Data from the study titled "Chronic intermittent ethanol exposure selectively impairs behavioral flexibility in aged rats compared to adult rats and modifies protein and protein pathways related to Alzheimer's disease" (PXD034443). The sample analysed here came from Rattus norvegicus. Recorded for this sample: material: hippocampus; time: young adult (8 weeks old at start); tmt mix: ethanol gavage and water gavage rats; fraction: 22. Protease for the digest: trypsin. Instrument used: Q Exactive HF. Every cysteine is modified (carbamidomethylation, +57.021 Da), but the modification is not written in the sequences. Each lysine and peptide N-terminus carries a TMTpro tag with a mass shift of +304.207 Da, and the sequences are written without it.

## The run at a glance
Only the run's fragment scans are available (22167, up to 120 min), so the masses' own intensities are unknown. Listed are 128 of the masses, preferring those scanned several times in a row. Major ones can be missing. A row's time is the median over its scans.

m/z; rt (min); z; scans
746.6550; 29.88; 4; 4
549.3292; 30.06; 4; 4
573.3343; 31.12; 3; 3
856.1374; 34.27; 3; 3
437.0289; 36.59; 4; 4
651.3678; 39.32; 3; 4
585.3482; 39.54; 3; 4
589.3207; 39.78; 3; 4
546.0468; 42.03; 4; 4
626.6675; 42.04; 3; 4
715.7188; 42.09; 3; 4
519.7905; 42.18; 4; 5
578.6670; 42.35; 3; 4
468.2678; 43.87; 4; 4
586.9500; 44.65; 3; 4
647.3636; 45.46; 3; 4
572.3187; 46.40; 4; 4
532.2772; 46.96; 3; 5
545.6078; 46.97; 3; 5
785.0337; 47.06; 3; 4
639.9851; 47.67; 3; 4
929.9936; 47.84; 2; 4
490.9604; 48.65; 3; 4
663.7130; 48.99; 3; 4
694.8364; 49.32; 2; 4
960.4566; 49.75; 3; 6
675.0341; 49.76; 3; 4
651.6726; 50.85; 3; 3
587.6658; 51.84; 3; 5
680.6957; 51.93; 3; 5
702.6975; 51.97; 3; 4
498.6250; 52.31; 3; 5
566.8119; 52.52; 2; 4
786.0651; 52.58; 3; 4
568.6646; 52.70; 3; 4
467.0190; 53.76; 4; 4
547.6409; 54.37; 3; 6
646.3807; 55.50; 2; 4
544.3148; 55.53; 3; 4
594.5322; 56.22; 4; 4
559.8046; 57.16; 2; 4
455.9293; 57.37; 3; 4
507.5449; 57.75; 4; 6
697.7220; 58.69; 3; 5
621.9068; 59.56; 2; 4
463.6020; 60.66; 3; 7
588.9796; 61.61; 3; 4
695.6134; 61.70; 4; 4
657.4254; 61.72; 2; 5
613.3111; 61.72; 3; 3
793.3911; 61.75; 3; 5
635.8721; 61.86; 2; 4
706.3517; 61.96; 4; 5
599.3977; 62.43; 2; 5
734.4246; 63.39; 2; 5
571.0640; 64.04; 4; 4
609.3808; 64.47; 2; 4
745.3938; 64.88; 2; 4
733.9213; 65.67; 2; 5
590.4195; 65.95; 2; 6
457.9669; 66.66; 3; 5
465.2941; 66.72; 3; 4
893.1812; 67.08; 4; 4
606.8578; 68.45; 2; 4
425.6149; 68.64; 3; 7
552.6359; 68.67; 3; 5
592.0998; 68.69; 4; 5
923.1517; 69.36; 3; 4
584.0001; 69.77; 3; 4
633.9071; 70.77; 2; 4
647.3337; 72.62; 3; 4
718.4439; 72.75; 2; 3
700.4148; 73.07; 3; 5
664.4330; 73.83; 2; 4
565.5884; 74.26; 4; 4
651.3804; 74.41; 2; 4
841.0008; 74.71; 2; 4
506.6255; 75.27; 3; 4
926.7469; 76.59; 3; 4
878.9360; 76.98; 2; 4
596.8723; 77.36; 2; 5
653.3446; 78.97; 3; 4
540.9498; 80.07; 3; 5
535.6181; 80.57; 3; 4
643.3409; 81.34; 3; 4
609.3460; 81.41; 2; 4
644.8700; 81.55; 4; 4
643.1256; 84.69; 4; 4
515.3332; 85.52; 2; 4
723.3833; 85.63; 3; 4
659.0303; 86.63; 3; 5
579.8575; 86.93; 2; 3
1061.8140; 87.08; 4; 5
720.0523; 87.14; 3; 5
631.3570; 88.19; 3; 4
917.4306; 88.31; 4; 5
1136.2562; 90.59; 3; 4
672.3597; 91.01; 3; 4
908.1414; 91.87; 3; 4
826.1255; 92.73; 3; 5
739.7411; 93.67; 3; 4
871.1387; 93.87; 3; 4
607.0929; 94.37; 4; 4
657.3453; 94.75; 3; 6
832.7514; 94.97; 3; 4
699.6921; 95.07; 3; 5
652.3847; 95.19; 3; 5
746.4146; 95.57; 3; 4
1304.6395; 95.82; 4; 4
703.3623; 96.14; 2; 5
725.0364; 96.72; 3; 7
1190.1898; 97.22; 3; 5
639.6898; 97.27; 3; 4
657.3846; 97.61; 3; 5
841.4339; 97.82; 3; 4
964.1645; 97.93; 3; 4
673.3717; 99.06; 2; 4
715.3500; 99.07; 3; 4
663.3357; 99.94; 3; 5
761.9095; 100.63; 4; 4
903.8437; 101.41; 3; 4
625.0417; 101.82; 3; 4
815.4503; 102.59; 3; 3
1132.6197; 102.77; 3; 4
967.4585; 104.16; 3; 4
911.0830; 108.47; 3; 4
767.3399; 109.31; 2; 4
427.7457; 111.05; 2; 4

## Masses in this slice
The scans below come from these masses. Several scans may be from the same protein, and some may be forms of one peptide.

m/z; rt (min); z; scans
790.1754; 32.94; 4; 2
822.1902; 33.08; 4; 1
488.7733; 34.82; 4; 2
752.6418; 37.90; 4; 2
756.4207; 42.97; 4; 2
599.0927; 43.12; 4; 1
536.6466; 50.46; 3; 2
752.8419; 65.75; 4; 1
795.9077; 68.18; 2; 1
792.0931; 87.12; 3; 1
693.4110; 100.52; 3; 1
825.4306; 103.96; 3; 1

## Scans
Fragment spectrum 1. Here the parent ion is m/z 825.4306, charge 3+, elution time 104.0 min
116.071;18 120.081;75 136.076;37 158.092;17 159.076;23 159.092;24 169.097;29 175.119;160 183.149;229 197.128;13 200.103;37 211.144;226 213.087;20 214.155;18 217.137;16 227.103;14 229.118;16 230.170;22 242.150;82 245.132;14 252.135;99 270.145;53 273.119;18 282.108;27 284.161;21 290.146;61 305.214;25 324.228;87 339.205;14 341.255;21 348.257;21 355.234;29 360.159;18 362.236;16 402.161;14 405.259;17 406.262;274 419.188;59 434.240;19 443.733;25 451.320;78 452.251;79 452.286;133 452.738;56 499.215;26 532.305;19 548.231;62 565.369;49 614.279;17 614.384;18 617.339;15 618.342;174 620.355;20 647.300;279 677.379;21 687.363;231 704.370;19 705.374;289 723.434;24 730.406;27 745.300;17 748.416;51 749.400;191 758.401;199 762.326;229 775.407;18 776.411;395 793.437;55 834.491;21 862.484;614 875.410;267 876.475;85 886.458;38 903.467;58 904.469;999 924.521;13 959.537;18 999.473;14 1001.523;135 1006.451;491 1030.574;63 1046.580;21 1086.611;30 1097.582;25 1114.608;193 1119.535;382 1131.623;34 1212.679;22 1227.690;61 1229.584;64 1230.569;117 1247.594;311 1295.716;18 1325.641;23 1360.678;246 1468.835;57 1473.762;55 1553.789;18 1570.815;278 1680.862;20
Interpretation: TPDSAQPLLQLMLDVEEDR, very strong
Identified fragments: 158.09 -> y1-17 | 159.08 -> int(SA) | 175.12 -> y1 | 183.15 -> int(PL-28) | 200.10 -> int(AQ) | 211.14 -> int(PL) | 213.09 -> int(PD) | 214.16 -> int(LQ-28) | 217.14 -> int(LM-28) | 229.12 -> int(LD) | 242.15 -> int(LQ) | 245.13 -> int(LM) | 273.12 -> y2-17 | 290.15 -> y2 | 305.21 -> tag ion | 324.23 -> int(PLL) | 339.21 -> int(QPL) | 355.23 -> int(LLQ) | 360.16 -> int(MLD) | 402.16 -> y3-17 | 406.26 -> b1 | 419.19 -> y3 | 452.29 -> int(QPLL) | 499.22 -> int(PDSAQ) | 548.23 -> y4 | 565.37 -> int(PLLQL) | 618.34 -> b3 | 647.30 -> y5 | 677.38 -> a4 | 687.36 -> b4-18 | 705.37 -> b4 | 745.30 -> y6-17 | 748.42 -> a5 | 758.40 -> b5-18 | 762.33 -> y6 | 776.41 -> b5 | 875.41 -> y7 | 876.48 -> a6 | 886.46 -> b6-18 | 904.47 -> b6 | 1001.52 -> b7 | 1006.45 -> y8 | 1086.61 -> a8 | 1097.58 -> b8-17 | 1114.61 -> b8 | 1119.54 -> y9 | 1227.69 -> b9 | 1229.58 -> y10-18 | 1230.57 -> y10-17 | 1247.59 -> y10 | 1360.68 -> y11 | 1468.84 -> b11 | 1473.76 -> y12 | 1553.79 -> y13-17 | 1570.82 -> y13 | 1680.86 -> y14-18

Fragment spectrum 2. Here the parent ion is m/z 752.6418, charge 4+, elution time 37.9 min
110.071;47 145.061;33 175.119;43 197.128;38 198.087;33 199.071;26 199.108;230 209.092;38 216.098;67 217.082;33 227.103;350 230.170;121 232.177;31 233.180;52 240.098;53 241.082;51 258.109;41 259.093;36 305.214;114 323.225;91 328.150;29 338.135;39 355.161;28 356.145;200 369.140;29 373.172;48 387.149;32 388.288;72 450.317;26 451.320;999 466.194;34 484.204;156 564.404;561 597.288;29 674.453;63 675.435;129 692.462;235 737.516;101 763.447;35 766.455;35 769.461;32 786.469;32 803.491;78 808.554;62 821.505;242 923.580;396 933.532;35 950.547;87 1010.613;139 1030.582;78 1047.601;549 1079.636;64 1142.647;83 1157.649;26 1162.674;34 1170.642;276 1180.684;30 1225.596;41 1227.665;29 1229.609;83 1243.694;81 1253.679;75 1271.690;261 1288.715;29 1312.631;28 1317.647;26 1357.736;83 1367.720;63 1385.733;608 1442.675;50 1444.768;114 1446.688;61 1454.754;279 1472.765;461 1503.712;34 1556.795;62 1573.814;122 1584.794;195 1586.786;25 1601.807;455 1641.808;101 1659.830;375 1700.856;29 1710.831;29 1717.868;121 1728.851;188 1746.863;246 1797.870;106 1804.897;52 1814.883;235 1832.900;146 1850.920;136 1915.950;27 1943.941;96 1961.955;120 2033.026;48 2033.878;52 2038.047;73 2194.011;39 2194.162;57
Interpretation: KADSCTNSEGSSQPEEQLK, very strong
Identified fragments: 145.06 -> int(GS) | 198.09 -> int(TN-18) | 199.07 -> int(SE-18) | 199.11 -> int(PE-28) | 209.09 -> int(PE-18) | 216.10 -> int(TN) | 217.08 -> int(SE) | 227.10 -> int(PE) | 240.10 -> int(EQ-18) | 241.08 -> int(EE-18) | 258.11 -> int(EQ) | 259.09 -> int(EE) | 305.21 -> tag ion | 338.14 -> int(PEE-18) | 355.16 -> int(QPE) | 356.15 -> int(PEE) | 369.14 -> int(EEQ-18) | 387.15 -> int(EEQ) | 451.32 -> y1 | 484.20 -> int(QPEE) | 564.40 -> y2 | 597.29 -> int(PEEQL) | 674.45 -> y3-18 | 675.44 -> y3-17 | 692.46 -> y3 | 737.52 -> b1 | 803.49 -> y4-18 | 808.55 -> b2 | 821.51 -> y4 | 923.58 -> b3 | 950.55 -> y5 | 1010.61 -> b4 | 1030.58 -> y6-17 | 1047.60 -> y6 | 1142.65 -> a5 | 1157.65 -> y7-18 | 1170.64 -> b5 | 1243.69 -> a6 | 1253.68 -> b6-18 | 1271.69 -> b6 | 1357.74 -> a7 | 1367.72 -> b7-18 | 1385.73 -> b7 | 1444.77 -> a8 | 1454.75 -> b8-18 | 1472.77 -> b8 | 1573.81 -> a9 | 1584.79 -> b9-17 | 1601.81 -> b9 | 1641.81 -> b10-17 | 1804.90 -> a12 | 1814.88 -> b12-18 | 1832.90 -> b12 | 1943.94 -> b13-17

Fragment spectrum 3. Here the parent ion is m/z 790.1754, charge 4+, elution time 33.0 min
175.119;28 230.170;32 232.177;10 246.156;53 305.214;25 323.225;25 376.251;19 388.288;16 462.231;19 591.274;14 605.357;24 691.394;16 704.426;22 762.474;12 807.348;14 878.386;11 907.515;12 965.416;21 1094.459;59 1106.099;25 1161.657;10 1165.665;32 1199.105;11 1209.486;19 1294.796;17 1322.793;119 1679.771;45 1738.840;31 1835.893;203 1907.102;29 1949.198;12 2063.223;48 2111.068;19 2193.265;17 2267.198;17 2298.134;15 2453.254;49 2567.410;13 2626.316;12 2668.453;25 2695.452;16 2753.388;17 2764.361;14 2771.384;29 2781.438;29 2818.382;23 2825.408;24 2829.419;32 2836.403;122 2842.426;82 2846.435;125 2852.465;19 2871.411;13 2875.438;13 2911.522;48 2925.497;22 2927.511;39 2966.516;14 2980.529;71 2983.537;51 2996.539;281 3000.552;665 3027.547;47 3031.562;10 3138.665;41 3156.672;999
Interpretation: ATQVGEKPPKDESASEESEAR, very strong
Identified fragments: 175.12 -> y1 | 246.16 -> y2 | 305.21 -> tag ion | 376.25 -> b1 | 462.23 -> y4 | 591.27 -> y5 | 605.36 -> b3 | 704.43 -> b4 | 807.35 -> y7 | 878.39 -> y8 | 965.42 -> y9 | 1094.46 -> y10 | 1209.49 -> y11 | 1294.80 -> a7 | 1322.79 -> b7 | 1738.84 -> y13 | 1835.89 -> y14 | 1949.20 -> b10 | 2193.27 -> b12 | 2567.41 -> b16 | 2966.52 -> b20-17

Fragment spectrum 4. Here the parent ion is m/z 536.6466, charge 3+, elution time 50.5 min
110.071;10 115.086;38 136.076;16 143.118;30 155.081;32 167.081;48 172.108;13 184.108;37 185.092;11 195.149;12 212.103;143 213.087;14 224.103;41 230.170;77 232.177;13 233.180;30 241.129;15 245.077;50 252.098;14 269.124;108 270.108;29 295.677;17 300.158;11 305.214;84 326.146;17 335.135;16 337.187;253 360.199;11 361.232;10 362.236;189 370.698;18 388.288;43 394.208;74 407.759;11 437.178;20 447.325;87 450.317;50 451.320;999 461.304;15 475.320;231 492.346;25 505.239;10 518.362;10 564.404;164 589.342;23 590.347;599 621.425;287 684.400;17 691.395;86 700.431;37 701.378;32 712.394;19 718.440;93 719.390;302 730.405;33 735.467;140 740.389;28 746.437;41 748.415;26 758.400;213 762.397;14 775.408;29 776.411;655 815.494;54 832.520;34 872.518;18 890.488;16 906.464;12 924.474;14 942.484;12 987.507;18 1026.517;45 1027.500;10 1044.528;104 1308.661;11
Interpretation: GIDEGPNGLK, very strong
Identified fragments: 155.08 -> int(GP) | 184.11 -> int(PN-28) | 212.10 -> int(PN) | 245.08 -> int(DE) | 269.12 -> int(GPN) | 305.21 -> tag ion | 326.15 -> int(GPNG) | 362.24 -> b1 | 447.33 -> a2 | 451.32 -> y1 | 475.32 -> b2 | 564.40 -> y2 | 590.35 -> b3 | 621.43 -> y3 | 691.40 -> a4 | 701.38 -> b4-18 | 718.44 -> y4-17 | 719.39 -> b4 | 735.47 -> y4 | 748.42 -> a5 | 758.40 -> b5-18 | 776.41 -> b5 | 815.49 -> y5-17 | 832.52 -> y5 | 872.52 -> y6-17 | 987.51 -> b7 | 1026.52 -> b8-18 | 1027.50 -> b8-17 | 1044.53 -> b8

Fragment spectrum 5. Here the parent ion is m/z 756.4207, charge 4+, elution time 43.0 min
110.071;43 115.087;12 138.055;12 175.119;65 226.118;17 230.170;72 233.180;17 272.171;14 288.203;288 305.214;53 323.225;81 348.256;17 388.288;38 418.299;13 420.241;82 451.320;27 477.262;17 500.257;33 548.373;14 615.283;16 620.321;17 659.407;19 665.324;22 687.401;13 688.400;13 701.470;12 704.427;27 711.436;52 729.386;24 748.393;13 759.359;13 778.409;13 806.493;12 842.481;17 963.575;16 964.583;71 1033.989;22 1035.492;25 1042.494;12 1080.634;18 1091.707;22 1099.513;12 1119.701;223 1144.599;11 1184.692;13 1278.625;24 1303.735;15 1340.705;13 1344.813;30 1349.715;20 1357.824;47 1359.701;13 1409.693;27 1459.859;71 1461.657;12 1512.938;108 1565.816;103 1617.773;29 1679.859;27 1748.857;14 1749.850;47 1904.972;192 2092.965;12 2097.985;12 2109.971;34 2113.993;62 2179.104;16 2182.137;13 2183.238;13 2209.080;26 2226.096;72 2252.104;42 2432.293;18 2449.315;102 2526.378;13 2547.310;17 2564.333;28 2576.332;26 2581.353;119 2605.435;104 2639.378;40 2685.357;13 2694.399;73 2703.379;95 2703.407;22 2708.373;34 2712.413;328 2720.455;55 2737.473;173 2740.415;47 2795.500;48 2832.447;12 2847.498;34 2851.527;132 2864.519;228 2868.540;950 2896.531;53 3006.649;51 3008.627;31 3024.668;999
Interpretation: DGPLKPQNPEEEKTGSDLR, strong
Identified fragments: 175.12 -> y1 | 288.20 -> y2 | 305.21 -> tag ion | 420.24 -> b1 | 477.26 -> b2 | 659.41 -> a4 | 687.40 -> b4 | 1080.63 -> y7 | 1091.71 -> a5 | 1119.70 -> b5 | 1344.81 -> b7

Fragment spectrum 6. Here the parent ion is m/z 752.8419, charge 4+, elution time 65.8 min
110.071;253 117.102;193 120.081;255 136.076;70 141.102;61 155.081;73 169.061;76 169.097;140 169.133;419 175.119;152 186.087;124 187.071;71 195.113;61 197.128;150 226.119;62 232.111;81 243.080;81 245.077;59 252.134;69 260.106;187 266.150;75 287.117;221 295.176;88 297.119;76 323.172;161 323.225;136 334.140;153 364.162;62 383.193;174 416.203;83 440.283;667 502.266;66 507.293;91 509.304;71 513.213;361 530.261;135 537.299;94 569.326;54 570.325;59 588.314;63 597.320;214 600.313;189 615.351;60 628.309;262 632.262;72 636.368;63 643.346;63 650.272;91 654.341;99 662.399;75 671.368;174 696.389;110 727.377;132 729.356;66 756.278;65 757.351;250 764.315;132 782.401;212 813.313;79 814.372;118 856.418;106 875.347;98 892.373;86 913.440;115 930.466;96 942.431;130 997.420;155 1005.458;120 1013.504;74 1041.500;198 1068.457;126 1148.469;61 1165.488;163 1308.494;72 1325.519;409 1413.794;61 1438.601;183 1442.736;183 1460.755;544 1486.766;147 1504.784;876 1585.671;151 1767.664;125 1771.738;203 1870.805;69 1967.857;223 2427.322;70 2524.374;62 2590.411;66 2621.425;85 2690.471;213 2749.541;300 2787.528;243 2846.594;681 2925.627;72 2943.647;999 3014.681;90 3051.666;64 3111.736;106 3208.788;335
Interpretation: VCYEGQPVGEFICCLQNHPEHM, very strong
Identified fragments: 110.07 -> imm. H | 120.08 -> imm. F | 136.08 -> imm. Y | 287.12 -> y2 | 334.14 -> int(GEF) | 364.16 -> int(HPE) | 383.19 -> int(PVGE) | 513.21 -> y4 | 530.26 -> int(PVGEF) | 632.26 -> y5-18 | 643.35 -> int(PVGEFI) | 650.27 -> y5 | 727.38 -> b3 | 764.32 -> y6 | 856.42 -> b4 | 875.35 -> y7-17 | 892.37 -> y7 | 913.44 -> b5 | 1005.46 -> y8 | 1013.50 -> a6 | 1041.50 -> b6 | 1068.46 -> y18-17(2+) | 1148.47 -> y9-17 | 1165.49 -> y9 | 1308.49 -> y10-17 | 1325.52 -> y10 | 1438.60 -> y11 | 1585.67 -> y12 | 1771.74 -> y14 | 1870.81 -> y15 | 1967.86 -> y16

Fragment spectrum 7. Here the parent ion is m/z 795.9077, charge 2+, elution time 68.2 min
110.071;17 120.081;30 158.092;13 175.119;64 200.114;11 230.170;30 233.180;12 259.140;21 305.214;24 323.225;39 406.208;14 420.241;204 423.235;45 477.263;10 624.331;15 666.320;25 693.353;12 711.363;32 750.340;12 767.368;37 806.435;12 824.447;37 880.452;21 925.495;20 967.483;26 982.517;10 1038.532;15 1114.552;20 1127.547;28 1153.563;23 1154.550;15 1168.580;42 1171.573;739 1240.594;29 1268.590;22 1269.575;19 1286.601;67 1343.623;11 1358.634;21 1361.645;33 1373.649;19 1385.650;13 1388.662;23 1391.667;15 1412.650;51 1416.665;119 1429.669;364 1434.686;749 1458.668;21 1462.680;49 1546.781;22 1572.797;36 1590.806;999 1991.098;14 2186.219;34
Interpretation: unknown

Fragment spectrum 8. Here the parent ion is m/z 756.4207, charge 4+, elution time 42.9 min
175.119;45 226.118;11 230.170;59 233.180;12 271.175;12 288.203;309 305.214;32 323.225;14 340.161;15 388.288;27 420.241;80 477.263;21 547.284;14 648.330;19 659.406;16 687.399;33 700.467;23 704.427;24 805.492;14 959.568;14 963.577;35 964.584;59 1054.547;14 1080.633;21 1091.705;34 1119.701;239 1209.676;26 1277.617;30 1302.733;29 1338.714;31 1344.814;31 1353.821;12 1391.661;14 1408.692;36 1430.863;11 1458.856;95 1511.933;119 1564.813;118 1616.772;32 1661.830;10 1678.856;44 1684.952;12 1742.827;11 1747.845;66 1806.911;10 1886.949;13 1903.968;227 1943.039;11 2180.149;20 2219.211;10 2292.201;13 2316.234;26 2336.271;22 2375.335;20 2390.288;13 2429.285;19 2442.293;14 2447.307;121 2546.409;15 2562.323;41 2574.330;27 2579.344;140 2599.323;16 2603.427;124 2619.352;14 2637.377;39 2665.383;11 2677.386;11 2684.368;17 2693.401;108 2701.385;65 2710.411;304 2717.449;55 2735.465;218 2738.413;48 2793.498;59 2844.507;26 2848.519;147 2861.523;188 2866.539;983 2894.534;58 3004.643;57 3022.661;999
The same precursor as scan 5 and at about the same time. Shared peaks include scan 5's b1, b2, b4, b5, b7, y1, y2 and y7.
Interpretation: DGPLKPQNPEEEKTGSDLR, very strong
Identified fragments: 175.12 -> y1 | 271.18 -> y2-17 | 288.20 -> y2 | 305.21 -> tag ion | 340.16 -> int(PQN) | 420.24 -> b1 | 477.26 -> b2 | 547.28 -> y5 | 648.33 -> y6 | 659.41 -> a4 | 687.40 -> b4 | 700.47 -> int(GPLK) | 1080.63 -> y7 | 1091.71 -> a5 | 1119.70 -> b5 | 1209.68 -> y8 | 1338.71 -> y9 | 1344.81 -> b7 | 1430.86 -> a8 | 1458.86 -> b8 | 1564.81 -> y11 | 1661.83 -> y12-17 | 1678.86 -> y12 | 1684.95 -> b10 | 1806.91 -> y13 | 1886.95 -> y14-17 | 1903.97 -> y14 | 1943.04 -> b12 | 2336.27 -> y15 | 2375.34 -> b13 | 2546.41 -> y17 | 2603.43 -> y18 | 2717.45 -> b17-18 | 2735.47 -> b17 | 3022.66 -> parent

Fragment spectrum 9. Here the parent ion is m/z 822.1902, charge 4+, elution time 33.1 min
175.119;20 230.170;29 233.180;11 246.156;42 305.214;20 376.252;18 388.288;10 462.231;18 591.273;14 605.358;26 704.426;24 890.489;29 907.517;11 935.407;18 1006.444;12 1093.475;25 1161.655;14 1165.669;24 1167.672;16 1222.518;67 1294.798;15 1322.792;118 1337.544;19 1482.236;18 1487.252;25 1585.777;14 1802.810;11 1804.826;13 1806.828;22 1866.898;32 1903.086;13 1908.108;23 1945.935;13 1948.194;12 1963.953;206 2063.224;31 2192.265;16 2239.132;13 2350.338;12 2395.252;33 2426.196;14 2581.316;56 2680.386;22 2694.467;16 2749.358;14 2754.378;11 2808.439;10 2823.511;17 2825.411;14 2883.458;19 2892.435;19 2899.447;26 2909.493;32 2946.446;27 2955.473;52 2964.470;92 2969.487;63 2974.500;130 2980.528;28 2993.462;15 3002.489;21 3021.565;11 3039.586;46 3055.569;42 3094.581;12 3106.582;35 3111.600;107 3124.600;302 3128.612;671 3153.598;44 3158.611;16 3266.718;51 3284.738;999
Interpretation: ATQVGEKPPKDESASQEESEAR, very strong
Identified fragments: 175.12 -> y1 | 246.16 -> y2 | 305.21 -> tag ion | 376.25 -> b1 | 462.23 -> y4 | 591.27 -> y5 | 605.36 -> b3 | 704.43 -> b4 | 890.49 -> b6 | 935.41 -> y8 | 1006.44 -> y9 | 1093.48 -> y10 | 1222.52 -> y11 | 1294.80 -> a7 | 1322.79 -> b7 | 1337.54 -> y12 | 1866.90 -> y14 | 1945.94 -> y15-18 | 1963.95 -> y15 | 3094.58 -> b21-17 | 3111.60 -> b21

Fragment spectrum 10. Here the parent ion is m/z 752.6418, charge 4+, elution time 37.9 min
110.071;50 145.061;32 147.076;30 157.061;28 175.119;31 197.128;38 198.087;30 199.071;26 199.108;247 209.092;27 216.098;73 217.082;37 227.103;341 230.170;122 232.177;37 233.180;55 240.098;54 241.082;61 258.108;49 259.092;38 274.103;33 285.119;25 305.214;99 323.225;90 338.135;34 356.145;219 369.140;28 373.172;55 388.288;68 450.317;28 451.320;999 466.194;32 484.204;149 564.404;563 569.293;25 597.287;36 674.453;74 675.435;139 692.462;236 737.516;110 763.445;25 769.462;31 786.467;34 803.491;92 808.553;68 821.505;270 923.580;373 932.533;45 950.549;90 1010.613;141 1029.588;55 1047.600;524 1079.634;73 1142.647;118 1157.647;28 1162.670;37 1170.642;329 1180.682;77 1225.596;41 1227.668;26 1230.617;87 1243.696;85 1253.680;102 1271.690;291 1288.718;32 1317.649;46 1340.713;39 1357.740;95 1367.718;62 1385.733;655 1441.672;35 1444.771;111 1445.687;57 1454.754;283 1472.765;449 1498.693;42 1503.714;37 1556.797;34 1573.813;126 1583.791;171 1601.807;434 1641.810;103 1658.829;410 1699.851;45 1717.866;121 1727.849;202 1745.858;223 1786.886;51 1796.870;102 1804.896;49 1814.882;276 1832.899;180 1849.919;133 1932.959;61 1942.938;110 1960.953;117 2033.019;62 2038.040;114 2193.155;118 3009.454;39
The same precursor as scan 2 and at about the same time. Shared peaks include that scan's b9, b12, y1, y2, y3, y4, y5 and y6.
Interpretation: KADSCTNSEGSSQPEEQLK, very strong
Identified fragments: 145.06 -> int(GS) | 198.09 -> int(TN-18) | 199.07 -> int(SE-18) | 199.11 -> int(PE-28) | 209.09 -> int(PE-18) | 216.10 -> int(TN) | 217.08 -> int(SE) | 227.10 -> int(PE) | 240.10 -> int(EQ-18) | 241.08 -> int(EE-18) | 258.11 -> int(EQ) | 259.09 -> int(EE) | 274.10 -> int(ADS) | 305.21 -> tag ion | 338.14 -> int(PEE-18) | 356.15 -> int(PEE) | 451.32 -> y1 | 484.20 -> int(QPEE) | 564.40 -> y2 | 597.29 -> int(PEEQL) | 674.45 -> y3-18 | 675.44 -> y3-17 | 692.46 -> y3 | 737.52 -> b1 | 803.49 -> y4-18 | 808.55 -> b2 | 821.51 -> y4 | 923.58 -> b3 | 932.53 -> y5-18 | 950.55 -> y5 | 1010.61 -> b4 | 1029.59 -> y6-18 | 1047.60 -> y6 | 1142.65 -> a5 | 1157.65 -> y7-18 | 1170.64 -> b5 | 1243.70 -> a6 | 1253.68 -> b6-18 | 1271.69 -> b6 | 1357.74 -> a7 | 1367.72 -> b7-18 | 1385.73 -> b7 | 1444.77 -> a8 | 1454.75 -> b8-18 | 1472.77 -> b8 | 1573.81 -> a9 | 1583.79 -> b9-18 | 1601.81 -> b9 | 1641.81 -> b10-17 | 1658.83 -> b10 | 1717.87 -> a11 | 1727.85 -> b11-18 | 1745.86 -> b11 | 1804.90 -> a12 | 1814.88 -> b12-18 | 1832.90 -> b12 | 1932.96 -> a13 | 1942.94 -> b13-18 | 1960.95 -> b13

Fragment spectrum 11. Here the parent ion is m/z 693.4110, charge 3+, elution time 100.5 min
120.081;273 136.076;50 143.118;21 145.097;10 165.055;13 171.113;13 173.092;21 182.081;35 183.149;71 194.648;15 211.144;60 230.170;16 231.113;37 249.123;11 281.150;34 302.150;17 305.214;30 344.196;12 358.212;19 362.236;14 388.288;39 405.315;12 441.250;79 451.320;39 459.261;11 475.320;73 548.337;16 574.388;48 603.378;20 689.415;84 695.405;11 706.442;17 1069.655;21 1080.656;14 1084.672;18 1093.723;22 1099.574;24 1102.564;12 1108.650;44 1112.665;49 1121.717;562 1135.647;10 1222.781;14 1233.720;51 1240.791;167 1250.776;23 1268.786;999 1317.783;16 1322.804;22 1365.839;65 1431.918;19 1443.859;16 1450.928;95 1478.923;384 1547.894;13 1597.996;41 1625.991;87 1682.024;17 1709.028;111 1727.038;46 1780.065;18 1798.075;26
Interpretation: GLVDKFPLFTAVY, very strong
Identified fragments: 120.08 -> imm. F | 136.08 -> imm. Y | 143.12 -> int(AV-28) | 145.10 -> int(TA-28) | 171.11 -> int(AV) | 173.09 -> int(TA) | 182.08 -> y1 | 183.15 -> int(PL-28) | 211.14 -> int(PL) | 231.11 -> int(FT-18) | 249.12 -> int(FT) | 281.15 -> y2 | 305.21 -> tag ion | 358.21 -> int(FPL) | 362.24 -> b1 | 459.26 -> int(PLFT) | 475.32 -> b2 | 548.34 -> int(DK) | 574.39 -> b3 | 689.42 -> b4 | 695.41 -> y9(2+) | 1093.72 -> a5 | 1121.72 -> b5 | 1240.79 -> a6 | 1250.78 -> b6-18 | 1268.79 -> b6 | 1365.84 -> b7 | 1450.93 -> a8 | 1478.92 -> b8 | 1598.00 -> a9 | 1625.99 -> b9 | 1709.03 -> b10-18 | 1727.04 -> b10 | 1780.07 -> b11-18 | 1798.08 -> b11

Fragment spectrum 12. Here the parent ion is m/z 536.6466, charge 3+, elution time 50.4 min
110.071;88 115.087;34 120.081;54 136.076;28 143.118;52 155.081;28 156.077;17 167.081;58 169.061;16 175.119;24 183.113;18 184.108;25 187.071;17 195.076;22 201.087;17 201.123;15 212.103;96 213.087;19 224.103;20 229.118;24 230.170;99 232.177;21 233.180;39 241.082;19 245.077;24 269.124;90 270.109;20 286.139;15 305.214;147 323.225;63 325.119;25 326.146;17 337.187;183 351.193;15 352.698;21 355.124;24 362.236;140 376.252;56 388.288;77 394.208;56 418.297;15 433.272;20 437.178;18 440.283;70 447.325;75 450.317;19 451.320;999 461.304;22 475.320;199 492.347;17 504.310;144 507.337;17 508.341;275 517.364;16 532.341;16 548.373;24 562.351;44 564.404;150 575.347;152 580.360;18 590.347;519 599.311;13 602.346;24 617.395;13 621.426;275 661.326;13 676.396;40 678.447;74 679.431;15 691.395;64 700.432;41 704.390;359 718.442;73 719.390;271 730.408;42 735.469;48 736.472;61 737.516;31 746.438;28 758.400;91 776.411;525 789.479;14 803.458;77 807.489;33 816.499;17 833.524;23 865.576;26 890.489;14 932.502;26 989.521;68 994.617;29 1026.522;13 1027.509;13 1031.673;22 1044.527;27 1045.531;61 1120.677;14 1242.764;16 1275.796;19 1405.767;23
The same precursor as scan 4 and at about the same time. Recurring here: scan 4's b3, b4, b5, b8, y1, y2, y3 and y4.
Interpretation: GIDEGPNGLK, very strong
Identified fragments: 155.08 -> int(GP) | 169.06 -> int(EG-18) | 184.11 -> int(PN-28) | 187.07 -> int(EG) | 201.12 -> int(ID-28) | 212.10 -> int(PN) | 229.12 -> int(ID) | 245.08 -> int(DE) | 269.12 -> int(GPN) | 305.21 -> tag ion | 326.15 -> int(GPNG) | 362.24 -> b1 | 447.33 -> a2 | 451.32 -> y1 | 475.32 -> b2 | 562.35 -> a3 | 564.40 -> y2 | 590.35 -> b3 | 621.43 -> y3 | 691.40 -> a4 | 718.44 -> y4-17 | 719.39 -> b4 | 735.47 -> y4 | 758.40 -> b5-18 | 776.41 -> b5 | 1026.52 -> b8-18 | 1027.51 -> b8-17 | 1044.53 -> b8

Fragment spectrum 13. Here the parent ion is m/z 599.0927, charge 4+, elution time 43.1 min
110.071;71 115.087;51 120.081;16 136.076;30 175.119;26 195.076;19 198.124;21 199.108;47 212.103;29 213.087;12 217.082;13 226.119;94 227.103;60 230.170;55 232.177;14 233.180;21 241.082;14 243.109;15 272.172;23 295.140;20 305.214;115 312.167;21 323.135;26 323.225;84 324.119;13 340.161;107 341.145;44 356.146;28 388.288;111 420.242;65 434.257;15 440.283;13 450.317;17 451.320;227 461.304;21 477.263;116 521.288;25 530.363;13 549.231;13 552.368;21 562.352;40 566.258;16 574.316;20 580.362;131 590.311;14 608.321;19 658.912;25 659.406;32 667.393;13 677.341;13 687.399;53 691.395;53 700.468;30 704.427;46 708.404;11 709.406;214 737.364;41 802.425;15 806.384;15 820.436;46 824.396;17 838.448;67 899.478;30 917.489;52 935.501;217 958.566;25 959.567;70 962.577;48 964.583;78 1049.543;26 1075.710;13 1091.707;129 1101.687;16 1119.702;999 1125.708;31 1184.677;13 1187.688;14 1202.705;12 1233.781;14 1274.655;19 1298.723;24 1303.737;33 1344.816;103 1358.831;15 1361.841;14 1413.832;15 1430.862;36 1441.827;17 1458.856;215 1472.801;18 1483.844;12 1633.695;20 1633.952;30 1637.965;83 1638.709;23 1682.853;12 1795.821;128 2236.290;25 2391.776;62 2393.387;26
Against scan 5, this peptide measures about 629.31 Da lighter. Recurring here: scan 5's b1, b2, b4, b5 and b7. Shifted by that mass: that scan's y7 to 451.32 (y1 here).
Interpretation: DGPLKPQNPEEEK, very strong
Identified fragments: 198.12 -> int(PQ-28) | 199.11 -> int(PE-28) | 212.10 -> int(NP) | 226.12 -> int(PQ) | 227.10 -> int(PE) | 243.11 -> int(QN) | 305.21 -> tag ion | 323.14 -> int(NPE-18) | 340.16 -> int(PQN) | 341.15 -> int(NPE) | 356.15 -> int(PEE) | 420.24 -> b1 | 451.32 -> y1 | 477.26 -> b2 | 530.36 -> int(KP) | 562.35 -> y2-18 | 566.26 -> int(PQNPE) | 574.32 -> b3 | 580.36 -> y2 | 659.41 -> a4 | 687.40 -> b4 | 691.40 -> y3-18 | 700.47 -> int(GPLK) | 709.41 -> y3 | 820.44 -> y4-18 | 838.45 -> y4 | 917.49 -> y5-18 | 935.50 -> y5 | 1049.54 -> y6 | 1091.71 -> a5 | 1101.69 -> b5-18 | 1119.70 -> b5 | 1274.66 -> y8 | 1344.82 -> b7 | 1430.86 -> a8 | 1441.83 -> b8-17 | 1458.86 -> b8

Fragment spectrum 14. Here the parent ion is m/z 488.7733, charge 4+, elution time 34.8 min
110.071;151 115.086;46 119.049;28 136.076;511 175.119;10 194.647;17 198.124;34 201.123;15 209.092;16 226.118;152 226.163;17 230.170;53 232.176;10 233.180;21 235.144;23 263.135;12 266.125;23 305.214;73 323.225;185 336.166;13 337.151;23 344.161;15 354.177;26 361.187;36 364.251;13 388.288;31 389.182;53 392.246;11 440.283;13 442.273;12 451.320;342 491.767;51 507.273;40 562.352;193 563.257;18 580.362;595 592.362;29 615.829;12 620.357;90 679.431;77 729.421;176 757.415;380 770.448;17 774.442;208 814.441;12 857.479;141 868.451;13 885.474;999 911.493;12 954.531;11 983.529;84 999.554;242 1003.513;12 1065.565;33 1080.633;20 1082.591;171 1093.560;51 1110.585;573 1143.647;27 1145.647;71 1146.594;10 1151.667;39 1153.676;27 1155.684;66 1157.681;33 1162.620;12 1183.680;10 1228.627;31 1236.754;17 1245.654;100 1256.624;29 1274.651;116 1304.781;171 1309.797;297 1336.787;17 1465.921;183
Interpretation: DSLHQPQYVEK, very strong
Identified fragments: 110.07 -> imm. H | 136.08 -> imm. Y | 198.12 -> int(QP-28) | 201.12 -> int(SL) | 226.12 -> int(QP) | 226.16 -> y1(2+) | 266.13 -> int(HQ) | 305.21 -> tag ion | 354.18 -> int(QPQ) | 389.18 -> int(PQY) | 392.25 -> a1 | 451.32 -> y1 | 491.77 -> b6(2+) | 507.27 -> b2 | 562.35 -> y2-18 | 580.36 -> y2 | 592.36 -> a3 | 620.36 -> b3 | 679.43 -> y3 | 729.42 -> a4 | 757.42 -> b4 | 857.48 -> a5 | 868.45 -> b5-17 | 885.47 -> b5 | 1082.59 -> a7 | 1093.56 -> b7-17 | 1110.59 -> b7 | 1256.62 -> b8-17

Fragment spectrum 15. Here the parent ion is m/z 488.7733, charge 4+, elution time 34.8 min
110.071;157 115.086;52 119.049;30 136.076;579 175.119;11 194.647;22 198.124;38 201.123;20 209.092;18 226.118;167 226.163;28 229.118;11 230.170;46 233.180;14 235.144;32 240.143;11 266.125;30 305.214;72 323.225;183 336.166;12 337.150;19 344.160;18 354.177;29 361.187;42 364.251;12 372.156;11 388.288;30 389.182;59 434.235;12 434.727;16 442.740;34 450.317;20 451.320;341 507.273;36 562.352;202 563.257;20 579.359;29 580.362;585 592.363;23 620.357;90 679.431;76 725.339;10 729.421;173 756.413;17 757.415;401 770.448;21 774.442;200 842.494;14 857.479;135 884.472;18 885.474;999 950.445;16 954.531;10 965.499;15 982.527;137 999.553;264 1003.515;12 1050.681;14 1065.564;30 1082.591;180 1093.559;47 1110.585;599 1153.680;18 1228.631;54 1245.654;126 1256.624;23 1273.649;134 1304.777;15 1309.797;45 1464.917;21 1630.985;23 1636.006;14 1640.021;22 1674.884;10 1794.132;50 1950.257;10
The same precursor as scan 14 and at about the same time. Shared peaks include scan 14's b3, b4, b5, b7, y1, y1(2+), y2 and y3.
Interpretation: DSLHQPQYVEK, very strong
Identified fragments: 110.07 -> imm. H | 136.08 -> imm. Y | 198.12 -> int(QP-28) | 201.12 -> int(SL) | 226.12 -> int(QP) | 226.16 -> y1(2+) | 229.12 -> int(VE) | 266.13 -> int(HQ) | 305.21 -> tag ion | 354.18 -> int(QPQ) | 389.18 -> int(PQY) | 434.24 -> b5-18(2+) | 434.73 -> b5-17(2+) | 451.32 -> y1 | 507.27 -> b2 | 562.35 -> y2-18 | 580.36 -> y2 | 592.36 -> a3 | 620.36 -> b3 | 679.43 -> y3 | 729.42 -> a4 | 757.42 -> b4 | 842.49 -> y4 | 857.48 -> a5 | 885.47 -> b5 | 954.53 -> a6 | 965.50 -> b6-17 | 982.53 -> b6 | 1082.59 -> a7 | 1093.56 -> b7-17 | 1110.59 -> b7 | 1245.65 -> a8 | 1256.62 -> b8-17 | 1273.65 -> b8

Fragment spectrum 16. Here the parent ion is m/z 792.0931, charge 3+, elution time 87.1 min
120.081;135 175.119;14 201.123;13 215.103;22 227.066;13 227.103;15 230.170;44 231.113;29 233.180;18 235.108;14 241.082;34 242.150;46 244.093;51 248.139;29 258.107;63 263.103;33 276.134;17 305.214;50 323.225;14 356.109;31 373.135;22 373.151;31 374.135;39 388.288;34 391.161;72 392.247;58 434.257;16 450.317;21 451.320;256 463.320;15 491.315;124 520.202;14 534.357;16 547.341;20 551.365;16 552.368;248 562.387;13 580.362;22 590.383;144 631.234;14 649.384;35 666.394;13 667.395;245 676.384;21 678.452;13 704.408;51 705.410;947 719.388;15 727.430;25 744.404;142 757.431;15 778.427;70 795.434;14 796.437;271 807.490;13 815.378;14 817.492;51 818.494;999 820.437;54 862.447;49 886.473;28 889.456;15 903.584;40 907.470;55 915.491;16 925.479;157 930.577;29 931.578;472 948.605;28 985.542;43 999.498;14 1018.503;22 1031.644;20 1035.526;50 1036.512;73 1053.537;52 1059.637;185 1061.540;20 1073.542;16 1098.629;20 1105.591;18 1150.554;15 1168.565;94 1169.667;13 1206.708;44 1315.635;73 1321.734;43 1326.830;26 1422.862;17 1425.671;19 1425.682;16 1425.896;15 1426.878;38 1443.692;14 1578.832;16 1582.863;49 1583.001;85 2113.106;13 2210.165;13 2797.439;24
Interpretation: SVVDLIQFDQEEDTK, very strong
Identified fragments: 120.08 -> imm. F | 215.10 -> int(VD) | 235.11 -> int(FD-28) | 242.15 -> int(IQ) | 244.09 -> int(DQ) | 248.14 -> int(QF-28) | 258.11 -> int(QE) | 263.10 -> int(FD) | 276.13 -> int(QF) | 305.21 -> tag ion | 373.14 -> int(DQE) | 391.16 -> int(QFD) | 392.25 -> b1 | 451.32 -> y1 | 463.32 -> a2 | 491.32 -> b2 | 520.20 -> int(FDQE) | 534.36 -> y2-18 | 552.37 -> y2 | 562.39 -> a3 | 590.38 -> b3 | 649.38 -> y3-18 | 667.40 -> y3 | 705.41 -> b4 | 778.43 -> y4-18 | 796.44 -> y4 | 818.49 -> b5 | 903.58 -> a6 | 907.47 -> y5-18 | 925.48 -> y5 | 931.58 -> b6 | 1031.64 -> a7 | 1035.53 -> y6-18 | 1036.51 -> y6-17 | 1053.54 -> y6 | 1059.64 -> b7 | 1150.55 -> y7-18 | 1168.57 -> y7 | 1206.71 -> b8 | 1315.64 -> y8 | 1321.73 -> b9 | 1425.68 -> y9-18 | 1443.69 -> y9 | 1578.83 -> b11

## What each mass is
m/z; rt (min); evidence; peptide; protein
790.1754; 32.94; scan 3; ATQVGEKPPKDESASEESEAR; a variant or close relative of Vasp
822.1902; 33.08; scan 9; ATQVGEKPPKDESASQEESEAR; Vasp
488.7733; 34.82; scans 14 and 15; DSLHQPQYVEK; Usp9x
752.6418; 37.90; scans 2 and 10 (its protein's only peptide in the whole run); KADSCTNSEGSSQPEEQLK; Tcf20 (rests on one peptide)
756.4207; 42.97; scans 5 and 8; DGPLKPQNPEEEKTGSDLR; Slc39a7
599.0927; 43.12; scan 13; DGPLKPQNPEEEK; Slc39a7
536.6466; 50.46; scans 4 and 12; GIDEGPNGLK; Gpd1
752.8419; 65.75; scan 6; VCYEGQPVGEFICCLQNHPEHM; Gpd1
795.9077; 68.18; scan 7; unknown; -
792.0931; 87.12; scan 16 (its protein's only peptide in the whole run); SVVDLIQFDQEEDTK; Ufsp2 (rests on one peptide)
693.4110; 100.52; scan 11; GLVDKFPLFTAVY; Gpd1
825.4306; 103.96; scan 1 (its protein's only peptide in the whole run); TPDSAQPLLQLMLDVEEDR; Ptprr (rests on one peptide)

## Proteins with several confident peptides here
- Scans 3 and 9: 2 peptides of Vasodilator-stimulated phosphoprotein (Vasp, F7EWC1) or of its close relatives.
- Scans 4, 6, 11 and 12: 3 peptides of Glycerol-3-phosphate dehydrogenase [NAD(+)], cytoplasmic (Gpd1, O35077). These scans cover residues 121-130, 314-326 and 328-349 of its 349 residues.
- Scans 5, 8 and 13: 2 peptides of Zinc transporter SLC39A7 (Slc39a7, Q6MGB4). These scans cover residues 297-315 of its 468 residues.